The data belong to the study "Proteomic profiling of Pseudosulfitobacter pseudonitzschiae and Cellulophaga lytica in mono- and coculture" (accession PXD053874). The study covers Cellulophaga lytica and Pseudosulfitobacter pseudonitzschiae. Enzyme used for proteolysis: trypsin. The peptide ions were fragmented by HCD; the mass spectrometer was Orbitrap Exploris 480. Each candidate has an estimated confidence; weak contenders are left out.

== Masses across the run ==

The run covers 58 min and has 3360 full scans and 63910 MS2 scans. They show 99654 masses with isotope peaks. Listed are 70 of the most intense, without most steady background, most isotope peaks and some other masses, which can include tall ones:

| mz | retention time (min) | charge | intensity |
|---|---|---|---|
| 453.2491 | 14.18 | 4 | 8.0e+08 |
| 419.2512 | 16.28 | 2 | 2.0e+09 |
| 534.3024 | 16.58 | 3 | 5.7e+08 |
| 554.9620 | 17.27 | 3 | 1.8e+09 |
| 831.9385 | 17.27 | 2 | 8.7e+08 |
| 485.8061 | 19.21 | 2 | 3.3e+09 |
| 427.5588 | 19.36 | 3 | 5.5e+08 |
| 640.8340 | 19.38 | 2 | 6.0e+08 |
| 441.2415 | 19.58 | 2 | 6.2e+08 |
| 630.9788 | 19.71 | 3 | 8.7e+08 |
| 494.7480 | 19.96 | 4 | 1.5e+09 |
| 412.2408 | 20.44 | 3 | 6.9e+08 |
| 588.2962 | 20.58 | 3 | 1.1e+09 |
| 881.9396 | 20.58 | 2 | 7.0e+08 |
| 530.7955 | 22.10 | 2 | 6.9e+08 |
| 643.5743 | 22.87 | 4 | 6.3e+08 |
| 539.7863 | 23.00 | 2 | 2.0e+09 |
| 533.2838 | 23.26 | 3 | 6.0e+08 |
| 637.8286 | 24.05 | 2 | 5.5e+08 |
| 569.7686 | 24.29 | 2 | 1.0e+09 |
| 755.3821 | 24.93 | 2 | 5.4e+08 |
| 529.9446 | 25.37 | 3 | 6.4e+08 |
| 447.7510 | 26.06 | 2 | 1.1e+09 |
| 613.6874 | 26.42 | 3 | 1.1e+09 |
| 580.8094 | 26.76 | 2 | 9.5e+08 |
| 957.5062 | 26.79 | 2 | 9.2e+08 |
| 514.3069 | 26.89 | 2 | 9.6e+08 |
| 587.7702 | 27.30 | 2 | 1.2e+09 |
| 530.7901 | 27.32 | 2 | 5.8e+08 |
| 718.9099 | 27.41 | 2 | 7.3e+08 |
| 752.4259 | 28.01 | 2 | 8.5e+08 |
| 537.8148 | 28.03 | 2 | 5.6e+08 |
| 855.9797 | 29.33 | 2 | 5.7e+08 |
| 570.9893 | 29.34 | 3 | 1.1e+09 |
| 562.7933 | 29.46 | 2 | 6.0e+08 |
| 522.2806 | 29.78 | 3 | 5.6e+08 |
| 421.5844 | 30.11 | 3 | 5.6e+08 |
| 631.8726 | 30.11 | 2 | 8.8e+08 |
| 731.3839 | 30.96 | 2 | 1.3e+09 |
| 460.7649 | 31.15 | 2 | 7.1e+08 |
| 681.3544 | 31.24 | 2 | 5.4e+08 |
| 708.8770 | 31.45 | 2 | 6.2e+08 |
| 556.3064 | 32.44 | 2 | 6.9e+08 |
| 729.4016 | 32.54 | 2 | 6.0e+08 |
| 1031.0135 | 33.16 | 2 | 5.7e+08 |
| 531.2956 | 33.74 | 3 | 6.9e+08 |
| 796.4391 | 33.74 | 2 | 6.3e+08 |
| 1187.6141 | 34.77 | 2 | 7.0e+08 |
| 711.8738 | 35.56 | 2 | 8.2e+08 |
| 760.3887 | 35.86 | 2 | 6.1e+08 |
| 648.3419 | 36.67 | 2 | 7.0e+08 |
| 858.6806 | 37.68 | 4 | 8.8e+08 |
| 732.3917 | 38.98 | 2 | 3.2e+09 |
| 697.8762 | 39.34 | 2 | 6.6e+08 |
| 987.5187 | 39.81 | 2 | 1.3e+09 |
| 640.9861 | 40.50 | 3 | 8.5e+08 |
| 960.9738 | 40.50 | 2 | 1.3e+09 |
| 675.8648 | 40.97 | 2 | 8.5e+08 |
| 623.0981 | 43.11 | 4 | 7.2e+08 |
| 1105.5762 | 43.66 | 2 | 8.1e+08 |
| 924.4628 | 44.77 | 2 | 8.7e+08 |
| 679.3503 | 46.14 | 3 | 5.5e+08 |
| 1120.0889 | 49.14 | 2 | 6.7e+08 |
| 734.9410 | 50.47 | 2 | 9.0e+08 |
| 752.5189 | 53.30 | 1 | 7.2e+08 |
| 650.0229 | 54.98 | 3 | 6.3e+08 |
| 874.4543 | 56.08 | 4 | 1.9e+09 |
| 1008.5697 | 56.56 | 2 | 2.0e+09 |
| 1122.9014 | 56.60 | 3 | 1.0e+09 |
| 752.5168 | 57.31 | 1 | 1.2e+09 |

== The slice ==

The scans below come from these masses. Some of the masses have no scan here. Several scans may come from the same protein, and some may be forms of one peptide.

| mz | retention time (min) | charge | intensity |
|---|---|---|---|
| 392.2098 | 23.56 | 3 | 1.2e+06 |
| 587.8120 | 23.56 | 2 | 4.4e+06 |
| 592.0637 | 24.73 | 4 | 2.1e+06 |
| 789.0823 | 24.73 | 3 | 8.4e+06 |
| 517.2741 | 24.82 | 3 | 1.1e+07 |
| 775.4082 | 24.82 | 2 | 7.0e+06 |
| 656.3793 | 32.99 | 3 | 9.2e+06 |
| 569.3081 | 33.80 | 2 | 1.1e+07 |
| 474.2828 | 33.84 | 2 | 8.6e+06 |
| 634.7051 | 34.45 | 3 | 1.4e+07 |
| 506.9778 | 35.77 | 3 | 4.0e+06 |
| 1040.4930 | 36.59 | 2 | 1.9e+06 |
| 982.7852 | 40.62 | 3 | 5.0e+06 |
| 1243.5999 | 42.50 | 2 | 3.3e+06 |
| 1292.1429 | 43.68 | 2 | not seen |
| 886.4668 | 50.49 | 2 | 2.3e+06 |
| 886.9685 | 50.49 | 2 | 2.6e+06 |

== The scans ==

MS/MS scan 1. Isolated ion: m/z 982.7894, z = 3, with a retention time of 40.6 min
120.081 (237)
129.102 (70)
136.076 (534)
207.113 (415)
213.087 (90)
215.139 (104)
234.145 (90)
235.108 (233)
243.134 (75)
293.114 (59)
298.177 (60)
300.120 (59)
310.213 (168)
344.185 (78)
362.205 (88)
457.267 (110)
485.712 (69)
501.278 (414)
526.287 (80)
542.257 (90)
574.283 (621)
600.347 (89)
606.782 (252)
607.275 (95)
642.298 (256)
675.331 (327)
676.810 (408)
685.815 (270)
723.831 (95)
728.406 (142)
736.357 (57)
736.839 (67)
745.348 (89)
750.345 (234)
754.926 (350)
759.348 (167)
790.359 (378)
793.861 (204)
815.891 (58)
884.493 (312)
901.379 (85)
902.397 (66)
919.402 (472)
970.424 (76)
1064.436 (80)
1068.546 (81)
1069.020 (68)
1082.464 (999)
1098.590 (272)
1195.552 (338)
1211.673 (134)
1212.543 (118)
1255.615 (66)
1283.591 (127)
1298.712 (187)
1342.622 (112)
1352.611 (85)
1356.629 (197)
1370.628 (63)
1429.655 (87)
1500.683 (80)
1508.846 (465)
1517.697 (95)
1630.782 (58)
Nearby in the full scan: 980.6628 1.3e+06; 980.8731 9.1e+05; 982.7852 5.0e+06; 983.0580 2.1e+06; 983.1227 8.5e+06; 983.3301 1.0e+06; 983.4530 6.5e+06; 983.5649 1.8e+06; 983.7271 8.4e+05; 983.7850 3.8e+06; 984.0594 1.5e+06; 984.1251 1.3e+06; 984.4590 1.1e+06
What each peak is: immonium F 120.081, y1-H2O 129.102, immonium Y 136.076, a2 207.113, int(PD) 213.087, y2 234.145, b2 235.108, int(EL) 243.134, int(YE) 293.114, int(PDS) 300.120, y3 362.205, y5 574.283, y6 675.331, b12++ 723.831, b13-H2O++ 750.345, b13++ 759.348, y7 790.359, b14-H2O++ 793.861, y8 919.402, y9 1082.464, y10 1195.552, y11 1342.622, y23++ 1356.629, y12 1429.655, y13 1500.683, b13 1517.697
Top hit: YAPDSYLQHELEASFIYEDTPDQSK (confidence 0.99)
Likely co-fragmented peptide: LTLEPLSLDVGVQVPTQR/2 at m/z 983.06, with b2 215.139, b4 457.267, y4 501.278, y5 600.347, y6 728.406, y8 884.493, y10 1098.590, y11 1211.673, y12 1298.712, y14 1508.846

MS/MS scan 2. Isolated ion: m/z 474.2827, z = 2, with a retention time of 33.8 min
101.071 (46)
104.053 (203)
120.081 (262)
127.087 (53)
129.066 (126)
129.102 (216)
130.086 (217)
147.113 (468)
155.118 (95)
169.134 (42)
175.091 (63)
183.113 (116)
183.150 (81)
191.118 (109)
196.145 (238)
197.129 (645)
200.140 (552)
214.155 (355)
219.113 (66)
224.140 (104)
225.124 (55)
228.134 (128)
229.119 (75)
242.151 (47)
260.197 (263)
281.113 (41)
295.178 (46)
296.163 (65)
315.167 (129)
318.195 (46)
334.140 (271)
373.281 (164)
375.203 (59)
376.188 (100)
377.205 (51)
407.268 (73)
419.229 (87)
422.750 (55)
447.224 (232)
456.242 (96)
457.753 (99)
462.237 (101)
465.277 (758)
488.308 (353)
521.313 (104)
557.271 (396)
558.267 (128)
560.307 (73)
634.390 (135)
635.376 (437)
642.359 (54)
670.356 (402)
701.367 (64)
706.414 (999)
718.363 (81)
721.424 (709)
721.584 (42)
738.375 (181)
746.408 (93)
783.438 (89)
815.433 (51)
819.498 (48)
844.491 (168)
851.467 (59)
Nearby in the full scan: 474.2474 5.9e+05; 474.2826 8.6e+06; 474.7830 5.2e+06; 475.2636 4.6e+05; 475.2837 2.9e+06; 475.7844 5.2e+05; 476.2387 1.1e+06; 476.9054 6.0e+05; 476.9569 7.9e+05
What each peak is: a1 101.071, immonium F 120.081, y1-H2O 129.102, y1-NH3 130.086, y1 147.113, int(AF-CO) 191.118, a2 214.155, int(AF) 219.113, b2-H2O 224.140, b2-NH3 225.124, int(DL) 229.119, b2 242.151, y2 260.197, b3-H2O 295.178, b3-NH3 296.163, y5++ 318.195, int(AFD) 334.140, y3 373.281, int(FDL) 376.188, int(IAFD) 447.224, p-H2O++ 465.277, y4 488.308, b5-H2O 557.271, y5 635.376, b6-H2O 670.356, y6 706.414, b7-H2O 783.438, y7 819.498
Top hit: QIAFDLIK (confidence 0.99)

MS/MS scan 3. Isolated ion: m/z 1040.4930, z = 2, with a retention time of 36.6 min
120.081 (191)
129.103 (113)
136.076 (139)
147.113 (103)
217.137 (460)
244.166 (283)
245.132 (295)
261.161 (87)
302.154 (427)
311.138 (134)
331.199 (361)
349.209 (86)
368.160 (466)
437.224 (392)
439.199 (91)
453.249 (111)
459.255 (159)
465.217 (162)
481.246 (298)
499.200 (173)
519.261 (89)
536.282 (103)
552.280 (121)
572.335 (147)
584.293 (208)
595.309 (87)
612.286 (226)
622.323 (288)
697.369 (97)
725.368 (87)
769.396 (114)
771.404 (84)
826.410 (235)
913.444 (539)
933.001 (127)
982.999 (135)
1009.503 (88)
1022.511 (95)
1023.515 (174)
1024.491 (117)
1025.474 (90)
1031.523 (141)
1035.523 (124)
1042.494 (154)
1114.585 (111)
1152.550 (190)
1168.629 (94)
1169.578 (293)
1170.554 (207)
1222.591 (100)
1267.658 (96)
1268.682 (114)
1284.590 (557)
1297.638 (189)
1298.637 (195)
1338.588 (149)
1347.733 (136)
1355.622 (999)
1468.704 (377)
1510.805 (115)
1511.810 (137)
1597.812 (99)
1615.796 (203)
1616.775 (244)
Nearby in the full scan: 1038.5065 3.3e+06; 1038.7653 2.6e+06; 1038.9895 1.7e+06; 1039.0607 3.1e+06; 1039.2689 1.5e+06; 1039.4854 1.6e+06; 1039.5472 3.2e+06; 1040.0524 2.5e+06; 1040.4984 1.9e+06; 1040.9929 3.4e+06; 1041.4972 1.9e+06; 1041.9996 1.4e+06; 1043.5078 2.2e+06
What each peak is: immonium F 120.081, y1-H2O 129.103, immonium Y 136.076, y1 147.113, a2 217.137, y2 244.166, b2 245.132, int(FI) 261.161, b3 302.154, int(YF) 311.138, y3 331.199, int(GYF) 368.160, a4 437.224, int(FYQ) 439.199, y4 459.255, b4 465.217, int(IGYF) 481.246, a5 584.293, b5 612.286, y5 622.323, b6 725.368, y6 769.396, y7 826.410, y8 913.444, y11 1284.590, y12-NH3 1338.588, y12 1355.622, y13 1468.704, y14 1615.796
Top hit: MIGYFIADQQSGFYQSPK (confidence 0.90)

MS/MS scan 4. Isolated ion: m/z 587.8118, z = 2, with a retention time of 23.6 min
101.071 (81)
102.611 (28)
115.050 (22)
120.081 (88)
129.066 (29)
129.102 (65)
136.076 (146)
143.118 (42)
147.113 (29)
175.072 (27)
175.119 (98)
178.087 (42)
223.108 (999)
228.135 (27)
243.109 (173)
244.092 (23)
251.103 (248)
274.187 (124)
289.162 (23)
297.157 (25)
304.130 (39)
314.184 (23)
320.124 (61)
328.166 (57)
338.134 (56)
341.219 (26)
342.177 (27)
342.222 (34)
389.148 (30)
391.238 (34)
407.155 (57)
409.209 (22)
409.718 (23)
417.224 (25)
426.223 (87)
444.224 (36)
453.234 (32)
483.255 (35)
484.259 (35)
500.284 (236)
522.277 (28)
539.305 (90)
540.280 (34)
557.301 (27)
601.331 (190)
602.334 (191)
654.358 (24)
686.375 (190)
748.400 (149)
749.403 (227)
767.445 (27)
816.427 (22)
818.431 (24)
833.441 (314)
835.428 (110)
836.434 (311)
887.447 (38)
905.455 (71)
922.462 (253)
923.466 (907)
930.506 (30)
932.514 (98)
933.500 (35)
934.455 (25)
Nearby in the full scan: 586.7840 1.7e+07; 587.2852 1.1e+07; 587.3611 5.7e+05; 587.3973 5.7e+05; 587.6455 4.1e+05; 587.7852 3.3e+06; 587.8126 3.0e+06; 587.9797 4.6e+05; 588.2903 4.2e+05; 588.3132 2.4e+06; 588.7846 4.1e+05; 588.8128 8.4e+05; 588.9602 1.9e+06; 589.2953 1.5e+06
What each peak is: immonium Q 101.071, b2 115.050, immonium F 120.081, y1 175.119, b3 243.109, y2 289.162, a4 314.184, b4 342.177, y6++ 417.224, y3 426.223, y4-NH3 522.277, y4 539.305, y5 686.375, b7 749.403, y6 833.441, y7 932.514
Top hit: GGQVFFIHNR (confidence 0.99)

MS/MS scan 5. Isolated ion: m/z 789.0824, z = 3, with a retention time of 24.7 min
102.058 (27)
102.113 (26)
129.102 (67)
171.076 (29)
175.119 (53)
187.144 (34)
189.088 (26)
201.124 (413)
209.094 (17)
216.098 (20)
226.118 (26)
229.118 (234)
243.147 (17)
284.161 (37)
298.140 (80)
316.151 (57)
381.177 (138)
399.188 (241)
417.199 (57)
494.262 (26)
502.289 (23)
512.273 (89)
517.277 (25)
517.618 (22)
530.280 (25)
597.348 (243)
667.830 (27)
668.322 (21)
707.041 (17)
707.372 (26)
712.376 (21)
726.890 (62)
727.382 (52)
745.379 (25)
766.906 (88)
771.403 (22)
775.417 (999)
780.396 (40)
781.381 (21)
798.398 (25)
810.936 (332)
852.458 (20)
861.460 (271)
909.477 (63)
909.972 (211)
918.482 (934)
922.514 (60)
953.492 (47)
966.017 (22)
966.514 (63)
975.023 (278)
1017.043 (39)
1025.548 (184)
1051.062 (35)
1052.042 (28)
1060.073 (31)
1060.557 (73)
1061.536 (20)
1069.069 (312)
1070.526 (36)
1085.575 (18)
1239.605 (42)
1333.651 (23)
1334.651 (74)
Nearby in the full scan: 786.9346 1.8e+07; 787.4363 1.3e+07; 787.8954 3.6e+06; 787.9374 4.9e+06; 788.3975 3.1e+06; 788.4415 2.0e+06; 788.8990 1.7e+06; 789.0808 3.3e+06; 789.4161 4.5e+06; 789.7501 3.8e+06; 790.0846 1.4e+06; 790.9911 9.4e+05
What each peak is: int(ST-H2O) 171.076, y1 175.119, int(ST) 189.088, a2 201.124, int(NT) 216.098, b2 229.118, b3-H2O 298.140, b3 316.151, b4-H2O 399.188, b4 417.199, a5 502.289, b5-H2O 512.273, b5 530.280, y5 597.348, y6 712.376, y12++ 726.890, b7 745.379, y13-NH3++ 766.906, y13++ 775.417, b8-H2O 798.398, y14++ 810.936, y15-H2O++ 852.458, y15++ 861.460, y16-H2O++ 909.477, y16-NH3++ 909.972, y16++ 918.482, y8 922.514, y17-H2O++ 966.017, y17-NH3++ 966.514, y17++ 975.023, y18-NH3++ 1017.043, y18++ 1025.548, y19-NH3++ 1060.557, y19++ 1069.069, y9 1085.575
Top hit: DLSTINTAPPNRYPIDSHVVR (confidence 0.99)

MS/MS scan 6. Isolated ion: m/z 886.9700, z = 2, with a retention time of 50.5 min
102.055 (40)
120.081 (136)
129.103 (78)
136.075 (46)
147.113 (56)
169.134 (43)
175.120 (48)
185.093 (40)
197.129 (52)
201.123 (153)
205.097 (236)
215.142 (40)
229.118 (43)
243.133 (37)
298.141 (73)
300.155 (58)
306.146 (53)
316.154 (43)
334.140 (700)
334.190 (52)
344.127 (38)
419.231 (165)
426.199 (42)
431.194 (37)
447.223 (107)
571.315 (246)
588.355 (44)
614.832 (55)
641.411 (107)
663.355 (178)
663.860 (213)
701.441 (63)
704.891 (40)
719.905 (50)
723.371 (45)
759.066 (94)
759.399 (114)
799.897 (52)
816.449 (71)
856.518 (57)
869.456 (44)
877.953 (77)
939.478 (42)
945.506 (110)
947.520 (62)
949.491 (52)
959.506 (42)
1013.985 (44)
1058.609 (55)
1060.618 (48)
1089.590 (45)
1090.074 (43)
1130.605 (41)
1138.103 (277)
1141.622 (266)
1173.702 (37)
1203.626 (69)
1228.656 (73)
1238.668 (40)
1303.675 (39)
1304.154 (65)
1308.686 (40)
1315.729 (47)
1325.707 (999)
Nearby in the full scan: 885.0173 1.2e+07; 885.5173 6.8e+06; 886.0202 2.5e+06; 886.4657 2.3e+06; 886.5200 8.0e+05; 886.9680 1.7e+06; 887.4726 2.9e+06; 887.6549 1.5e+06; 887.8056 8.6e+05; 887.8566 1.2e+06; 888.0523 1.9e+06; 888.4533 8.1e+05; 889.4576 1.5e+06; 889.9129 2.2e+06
What each peak is: immonium E 102.055, immonium F 120.081, int(PV-CO) 169.134, y1 175.120, int(PS) 185.093, int(PV) 197.129, int(VE-CO) 201.123, b2 205.097, int(VE) 229.118, int(EI) 243.133, int(GEI) 300.155, a3 306.146, b3 334.140, a4 419.231, b4 447.223, y10++ 571.315, y5 588.355, y11++ 614.832, y12++ 663.355, y12++ M+1 663.860, y6 701.441, y13++ 719.905, y7 816.449, p-NH3++ 877.953, y8 945.506, y10 1141.622, y11 1228.656, y12-NH3 1308.686, y12 1325.707
Top hit: FGEIPSPVEDLLNSVR with an M+1 precursor (confidence 0.99)

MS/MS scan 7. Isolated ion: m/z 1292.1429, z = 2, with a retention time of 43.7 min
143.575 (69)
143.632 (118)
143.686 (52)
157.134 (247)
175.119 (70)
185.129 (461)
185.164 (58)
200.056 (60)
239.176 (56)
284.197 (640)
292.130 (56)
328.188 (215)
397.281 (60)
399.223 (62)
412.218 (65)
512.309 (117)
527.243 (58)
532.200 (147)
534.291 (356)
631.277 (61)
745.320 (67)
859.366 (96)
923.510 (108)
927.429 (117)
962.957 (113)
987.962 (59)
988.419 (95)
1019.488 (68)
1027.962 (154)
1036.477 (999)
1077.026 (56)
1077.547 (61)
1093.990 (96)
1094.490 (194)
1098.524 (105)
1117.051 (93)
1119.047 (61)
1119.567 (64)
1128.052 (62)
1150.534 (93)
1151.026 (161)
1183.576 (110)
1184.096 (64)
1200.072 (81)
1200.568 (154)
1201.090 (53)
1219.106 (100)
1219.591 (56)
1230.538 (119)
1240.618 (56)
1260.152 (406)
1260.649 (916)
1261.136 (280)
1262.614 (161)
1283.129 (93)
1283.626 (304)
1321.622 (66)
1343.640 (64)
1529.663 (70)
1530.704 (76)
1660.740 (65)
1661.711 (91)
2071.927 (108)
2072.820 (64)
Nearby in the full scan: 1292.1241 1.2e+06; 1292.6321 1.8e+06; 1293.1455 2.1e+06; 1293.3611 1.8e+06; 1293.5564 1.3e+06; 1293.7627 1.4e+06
What each peak is: no ion series assigned
Top hit: no peptide assigned

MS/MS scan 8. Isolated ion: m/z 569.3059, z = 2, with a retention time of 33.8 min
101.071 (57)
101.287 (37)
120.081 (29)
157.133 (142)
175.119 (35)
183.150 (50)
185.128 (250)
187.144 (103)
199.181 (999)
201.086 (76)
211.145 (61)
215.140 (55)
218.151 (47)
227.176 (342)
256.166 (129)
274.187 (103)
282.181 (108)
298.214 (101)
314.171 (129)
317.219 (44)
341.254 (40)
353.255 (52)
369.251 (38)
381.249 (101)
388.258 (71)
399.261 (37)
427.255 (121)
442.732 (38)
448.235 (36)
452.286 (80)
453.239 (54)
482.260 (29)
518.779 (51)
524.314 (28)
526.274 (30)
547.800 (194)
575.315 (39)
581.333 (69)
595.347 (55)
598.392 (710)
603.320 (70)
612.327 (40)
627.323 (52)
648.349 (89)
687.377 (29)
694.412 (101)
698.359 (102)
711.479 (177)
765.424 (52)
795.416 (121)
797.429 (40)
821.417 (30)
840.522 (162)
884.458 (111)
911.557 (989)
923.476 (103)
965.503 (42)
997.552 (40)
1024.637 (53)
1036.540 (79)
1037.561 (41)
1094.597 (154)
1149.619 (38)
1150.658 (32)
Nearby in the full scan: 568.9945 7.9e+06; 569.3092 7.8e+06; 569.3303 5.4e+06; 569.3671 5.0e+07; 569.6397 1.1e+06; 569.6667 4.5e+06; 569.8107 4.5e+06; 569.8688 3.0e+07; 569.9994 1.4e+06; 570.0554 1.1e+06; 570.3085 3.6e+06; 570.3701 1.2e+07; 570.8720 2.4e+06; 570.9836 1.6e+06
What each peak is: immonium Q 101.071, immonium F 120.081, y1 175.119, a2 187.144, b2 215.140, y4 448.235, y8-H2O++ 453.239, y9++ 518.779, y6 648.349, y7 795.416, b7 821.417, y8 923.476
Top hit: TLQFSLMAAR (confidence 0.90)
Likely co-fragmented peptide: LIAEIPLAVAK/2 at m/z 569.37, with y2 218.151, b2 227.176, b3 298.214, y3 317.219, y4 388.258, b4 427.255, y6 598.392, y7 711.479, y8 840.522, y9 911.557, y10 1024.637

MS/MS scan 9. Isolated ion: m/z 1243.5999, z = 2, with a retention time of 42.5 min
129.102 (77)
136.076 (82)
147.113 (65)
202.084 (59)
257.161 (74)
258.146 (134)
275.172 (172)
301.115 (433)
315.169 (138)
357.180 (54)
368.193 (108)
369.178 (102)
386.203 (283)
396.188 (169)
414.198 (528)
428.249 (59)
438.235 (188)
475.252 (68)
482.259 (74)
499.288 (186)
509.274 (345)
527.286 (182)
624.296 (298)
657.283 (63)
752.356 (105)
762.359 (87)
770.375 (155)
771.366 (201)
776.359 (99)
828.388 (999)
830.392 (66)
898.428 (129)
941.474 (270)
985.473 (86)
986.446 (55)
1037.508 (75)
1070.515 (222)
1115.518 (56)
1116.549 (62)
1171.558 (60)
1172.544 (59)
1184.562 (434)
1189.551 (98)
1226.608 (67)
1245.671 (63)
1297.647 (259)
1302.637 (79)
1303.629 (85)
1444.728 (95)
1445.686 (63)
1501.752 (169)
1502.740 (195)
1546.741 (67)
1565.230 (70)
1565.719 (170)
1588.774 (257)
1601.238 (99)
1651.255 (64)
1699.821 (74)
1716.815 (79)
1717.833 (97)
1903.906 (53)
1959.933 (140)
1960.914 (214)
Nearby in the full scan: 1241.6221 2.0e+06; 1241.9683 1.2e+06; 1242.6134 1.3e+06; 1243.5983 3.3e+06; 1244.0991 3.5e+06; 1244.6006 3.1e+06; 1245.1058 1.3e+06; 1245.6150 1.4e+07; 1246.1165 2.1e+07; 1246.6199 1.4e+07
What each peak is: y1-H2O 129.102, immonium Y 136.076, y1 147.113, y2-H2O 257.161, y2-NH3 258.146, y2 275.172, b4 301.115, int(INE) 357.180, a5 386.203, b5-H2O 396.188, b5 414.198, y3 438.235, a6 499.288, y4 509.274, b6 527.286, y5 624.296, b9-H2O 752.356, b9 770.375, y6 771.366, y7 828.388, b10 898.428, y8 941.474, b11 985.473, y9 1070.515, b13-H2O 1171.558, y10 1184.562, b13 1189.551, y11 1297.647, b14 1302.637, b14 M+1 1303.629, y12 1444.728, y13 1501.752, y14 1588.774, y15-NH3 1699.821, y15 1716.815, y18 1959.933, b20-NH3 1960.914
Top hit: GAGDILGGEQSGFINEIGFDAYQK (confidence 0.99)

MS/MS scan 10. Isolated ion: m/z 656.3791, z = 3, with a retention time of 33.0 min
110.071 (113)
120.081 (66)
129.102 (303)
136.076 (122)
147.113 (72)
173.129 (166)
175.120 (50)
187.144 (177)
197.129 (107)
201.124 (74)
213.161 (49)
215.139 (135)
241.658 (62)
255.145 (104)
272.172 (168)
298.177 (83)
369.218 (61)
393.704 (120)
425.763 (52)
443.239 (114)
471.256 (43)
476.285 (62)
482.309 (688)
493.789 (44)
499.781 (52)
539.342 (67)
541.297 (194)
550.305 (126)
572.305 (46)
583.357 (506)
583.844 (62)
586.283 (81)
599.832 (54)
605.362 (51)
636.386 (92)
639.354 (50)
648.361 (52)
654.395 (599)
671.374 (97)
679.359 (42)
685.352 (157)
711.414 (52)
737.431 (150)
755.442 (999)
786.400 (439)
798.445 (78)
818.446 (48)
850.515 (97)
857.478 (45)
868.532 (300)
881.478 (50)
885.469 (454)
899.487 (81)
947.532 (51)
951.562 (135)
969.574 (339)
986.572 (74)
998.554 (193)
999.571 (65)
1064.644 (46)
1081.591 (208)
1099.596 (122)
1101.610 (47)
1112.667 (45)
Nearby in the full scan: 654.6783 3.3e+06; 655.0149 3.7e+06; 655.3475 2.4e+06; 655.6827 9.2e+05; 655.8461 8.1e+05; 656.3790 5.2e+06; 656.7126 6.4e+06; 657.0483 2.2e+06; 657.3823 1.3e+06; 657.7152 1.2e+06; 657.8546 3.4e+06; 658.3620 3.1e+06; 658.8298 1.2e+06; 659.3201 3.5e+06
What each peak is: a2 173.129, y1 175.120, int(LT-CO) 187.144, int(LT-H2O) 197.129, b2 201.124, int(VL) 213.161, int(LT) 215.139, y4++ 241.658, y2-NH3 255.145, y2 272.172, y7-H2O++ 369.218, b7++ 393.704, y8-H2O++ 425.763, b8++ 443.239, int(KENV) 471.256, y9-H2O++ 476.285, y4 482.309, b9++ 499.781, b10-H2O++ 541.297, b10++ 550.305, b5 572.305, y5 583.357, y6-H2O 636.386, b12-H2O++ 648.361, y6 654.395, b6 671.374, y7-H2O 737.431, y7 755.442, b7 786.400, y8-H2O 850.515, a8 857.478, y8 868.532, b8 885.469, y9-H2O 951.562, y9 969.574, b9 998.554, y10-H2O 1064.644, b10-H2O 1081.591, b10 1099.596
Top hit: SIKENVDVLTLTATPIPR (confidence 0.99)

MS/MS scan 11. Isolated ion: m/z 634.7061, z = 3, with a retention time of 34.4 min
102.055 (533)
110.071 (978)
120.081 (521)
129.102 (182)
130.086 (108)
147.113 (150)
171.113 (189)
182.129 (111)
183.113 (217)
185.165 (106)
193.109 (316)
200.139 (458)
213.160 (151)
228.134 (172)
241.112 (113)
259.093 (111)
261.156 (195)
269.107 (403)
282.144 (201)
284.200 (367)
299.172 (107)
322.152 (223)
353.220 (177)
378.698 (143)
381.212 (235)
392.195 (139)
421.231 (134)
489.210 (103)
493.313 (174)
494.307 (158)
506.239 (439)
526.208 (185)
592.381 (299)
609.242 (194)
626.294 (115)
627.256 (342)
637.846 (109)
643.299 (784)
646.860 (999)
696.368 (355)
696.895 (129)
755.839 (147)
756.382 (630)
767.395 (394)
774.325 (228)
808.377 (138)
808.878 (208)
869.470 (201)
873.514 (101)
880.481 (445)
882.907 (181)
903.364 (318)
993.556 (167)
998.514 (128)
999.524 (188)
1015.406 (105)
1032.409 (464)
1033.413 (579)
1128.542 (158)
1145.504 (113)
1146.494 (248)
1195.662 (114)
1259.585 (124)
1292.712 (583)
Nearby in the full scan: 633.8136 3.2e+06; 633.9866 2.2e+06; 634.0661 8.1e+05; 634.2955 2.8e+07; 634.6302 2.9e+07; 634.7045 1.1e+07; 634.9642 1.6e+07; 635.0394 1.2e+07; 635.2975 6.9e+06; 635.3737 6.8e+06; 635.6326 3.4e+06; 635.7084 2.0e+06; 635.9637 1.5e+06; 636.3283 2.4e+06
What each peak is: immonium H 110.071, immonium F 120.081, y1-H2O 129.102, y1-NH3 130.086, y1 147.113, int(VA) 171.113, int(VL-CO) 185.165, a2 200.139, int(VL) 213.160, b2 228.134, b3-NH3 282.144, b3 299.172, b4-NH3 381.212, y3 421.231, b5-H2O 493.313, b6-H2O 592.381, y11++ 646.860, y6 767.395, y7 880.481, y8 993.556, y10 1195.662, y11 1292.712
Top hit: QVAVLVPTTILAFQHHK (confidence 0.99)
Likely co-fragmented peptide: HMQETFEEIIHNMGGK/3 at m/z 634.29, with y3 261.156, b2 269.107, y4 392.195, y5 506.239, b4 526.208, b5 627.256, y6 643.299, y7 756.382, b6 774.325, y8 869.470, b7 903.364, y9 998.514, b8 1032.409

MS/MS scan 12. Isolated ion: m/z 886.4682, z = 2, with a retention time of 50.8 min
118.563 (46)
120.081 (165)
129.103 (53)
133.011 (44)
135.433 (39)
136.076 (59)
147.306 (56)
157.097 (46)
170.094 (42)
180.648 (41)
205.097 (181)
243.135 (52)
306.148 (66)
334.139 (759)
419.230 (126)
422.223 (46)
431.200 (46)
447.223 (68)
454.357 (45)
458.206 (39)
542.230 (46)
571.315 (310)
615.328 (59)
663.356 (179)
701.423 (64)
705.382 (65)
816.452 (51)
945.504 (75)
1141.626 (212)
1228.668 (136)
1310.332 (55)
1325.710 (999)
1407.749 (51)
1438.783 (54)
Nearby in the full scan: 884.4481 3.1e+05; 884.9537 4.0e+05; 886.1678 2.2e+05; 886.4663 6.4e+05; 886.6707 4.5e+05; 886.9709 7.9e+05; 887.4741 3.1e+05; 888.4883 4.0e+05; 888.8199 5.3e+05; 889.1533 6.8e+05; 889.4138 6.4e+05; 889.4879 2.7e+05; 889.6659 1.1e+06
What each peak is: immonium F 120.081, b2 205.097, int(EI) 243.135, a3 306.148, b3 334.139, a4 419.230, b4 447.223, y10++ 571.315, y12++ 663.356, y6 701.423, y7 816.452, y8 945.504, y10 1141.626, y11 1228.668, y12 1325.710, y13 1438.783
Top hit: FGEIPSPVEDLLNSVR (confidence 0.99)

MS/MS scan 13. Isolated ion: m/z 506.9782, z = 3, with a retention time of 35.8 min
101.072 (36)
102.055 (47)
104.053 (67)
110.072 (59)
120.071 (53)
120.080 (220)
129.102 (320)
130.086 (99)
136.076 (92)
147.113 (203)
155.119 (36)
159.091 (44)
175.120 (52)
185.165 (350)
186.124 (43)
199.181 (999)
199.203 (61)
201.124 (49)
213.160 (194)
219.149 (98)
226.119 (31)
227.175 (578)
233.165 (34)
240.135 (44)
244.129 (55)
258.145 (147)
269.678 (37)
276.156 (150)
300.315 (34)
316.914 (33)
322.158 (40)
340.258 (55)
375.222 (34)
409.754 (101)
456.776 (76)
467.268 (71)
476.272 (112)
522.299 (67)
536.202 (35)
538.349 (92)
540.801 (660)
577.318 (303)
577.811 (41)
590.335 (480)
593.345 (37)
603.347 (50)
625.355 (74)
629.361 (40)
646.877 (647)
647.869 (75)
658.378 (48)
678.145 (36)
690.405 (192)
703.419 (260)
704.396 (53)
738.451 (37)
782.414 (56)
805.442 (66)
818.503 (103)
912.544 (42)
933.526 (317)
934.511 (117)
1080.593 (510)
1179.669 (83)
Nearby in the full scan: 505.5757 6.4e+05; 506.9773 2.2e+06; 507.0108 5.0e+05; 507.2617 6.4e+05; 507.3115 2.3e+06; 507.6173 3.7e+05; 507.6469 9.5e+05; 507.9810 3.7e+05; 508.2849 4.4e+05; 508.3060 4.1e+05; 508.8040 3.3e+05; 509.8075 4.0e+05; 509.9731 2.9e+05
What each peak is: immonium E 102.055, immonium F 120.080, y1-H2O 129.102, y1-NH3 130.086, y1 147.113, int(LV-CO) 185.165, a2 199.181, int(TV) 201.124, int(LV) 213.160, b2 227.175, int(DK) 244.129, y2-H2O 258.145, y2 276.156, b3 340.258, y3 375.222, y7++ 409.754, y8++ 467.268, y4 476.272, y9++ 540.801, y5 577.318, y10++ 590.335, y11++ 646.877, y6 690.405, y12++ 703.419, y7 818.503, y8 933.526, y9 1080.593, y10 1179.669
Top hit: LLLVFDKITTVEK (confidence 0.99)

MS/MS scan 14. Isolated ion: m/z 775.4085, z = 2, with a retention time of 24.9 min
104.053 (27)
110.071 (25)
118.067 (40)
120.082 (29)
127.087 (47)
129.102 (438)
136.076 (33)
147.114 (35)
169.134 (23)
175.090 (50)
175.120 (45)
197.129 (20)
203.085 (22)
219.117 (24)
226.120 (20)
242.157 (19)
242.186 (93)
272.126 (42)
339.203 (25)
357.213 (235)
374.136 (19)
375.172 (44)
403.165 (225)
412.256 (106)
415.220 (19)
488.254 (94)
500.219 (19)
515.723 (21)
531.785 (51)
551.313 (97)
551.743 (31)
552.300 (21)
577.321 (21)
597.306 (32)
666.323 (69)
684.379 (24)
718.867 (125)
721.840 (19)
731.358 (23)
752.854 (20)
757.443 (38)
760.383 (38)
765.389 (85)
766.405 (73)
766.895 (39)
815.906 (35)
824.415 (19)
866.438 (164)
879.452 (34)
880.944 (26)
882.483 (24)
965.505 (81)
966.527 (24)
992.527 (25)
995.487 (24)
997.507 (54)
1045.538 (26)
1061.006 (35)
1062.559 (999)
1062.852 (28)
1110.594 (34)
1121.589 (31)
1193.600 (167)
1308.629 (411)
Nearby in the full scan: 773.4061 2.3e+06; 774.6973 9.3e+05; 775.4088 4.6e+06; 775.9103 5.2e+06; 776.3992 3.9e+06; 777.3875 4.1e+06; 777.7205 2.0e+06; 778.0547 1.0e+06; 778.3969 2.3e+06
What each peak is: immonium M 104.053, immonium Y 136.076, int(PV-CO) 169.134, y1 175.120, int(PV) 197.129, b2 242.186, b3-H2O 339.203, b3 357.213, int(KDM) 375.172, int(VTVD) 415.220, b4 488.254, y9++ 531.785, y10++ 597.306, y5 666.323, b6 684.379, y12++ 718.867, y6 765.389, p-H2O++ 766.405, p-NH3++ 766.895, y7 866.438, y8 965.505, y9-NH3 1045.538, y9 1062.559, y10 1193.600, y11 1308.629
Top hit: LKDMPVTVDYVNR (confidence 0.99)

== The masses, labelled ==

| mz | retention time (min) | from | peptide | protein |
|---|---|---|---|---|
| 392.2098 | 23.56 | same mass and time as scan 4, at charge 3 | GGQVFFIHNR | mfd |
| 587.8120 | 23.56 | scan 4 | GGQVFFIHNR | mfd |
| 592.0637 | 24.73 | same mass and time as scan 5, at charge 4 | DLSTINTAPPNRYPIDSHVVR | mfd |
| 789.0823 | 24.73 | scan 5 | DLSTINTAPPNRYPIDSHVVR | mfd |
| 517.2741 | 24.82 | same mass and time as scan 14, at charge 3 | LKDMPVTVDYVNR | mfd |
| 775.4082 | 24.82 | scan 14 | LKDMPVTVDYVNR | mfd |
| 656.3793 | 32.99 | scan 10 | SIKENVDVLTLTATPIPR | mfd |
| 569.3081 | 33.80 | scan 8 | TLQFSLMAAR | mfd |
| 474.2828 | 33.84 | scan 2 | QIAFDLIK | mfd |
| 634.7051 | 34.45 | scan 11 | QVAVLVPTTILAFQHHK | mfd |
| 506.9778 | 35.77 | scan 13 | LLLVFDKITTVEK | mfd |
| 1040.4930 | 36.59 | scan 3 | MIGYFIADQQSGFYQSPK | mfd |
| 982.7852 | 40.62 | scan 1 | YAPDSYLQHELEASFIYEDTPDQSK | mfd |
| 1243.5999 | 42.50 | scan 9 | GAGDILGGEQSGFINEIGFDAYQK | mfd |
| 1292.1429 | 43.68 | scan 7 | unknown | - |
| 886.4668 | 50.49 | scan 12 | FGEIPSPVEDLLNSVR | mfd |
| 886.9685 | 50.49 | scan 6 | FGEIPSPVEDLLNSVR with an M+1 precursor | mfd |

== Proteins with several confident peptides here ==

- Scans 1, 2, 3, 4, 5, 6, 8, 9, 10, 11, 12, 13 and 14: 12 peptides of Transcription-repair-coupling factor (mfd, F0RBE1). These scans cover residues 516-523, 536-560, 604-620, 626-638, 697-745, 762-771, 907-930, 1010-1025, 1045-1062 and 1090-1102 of its 1113 residues.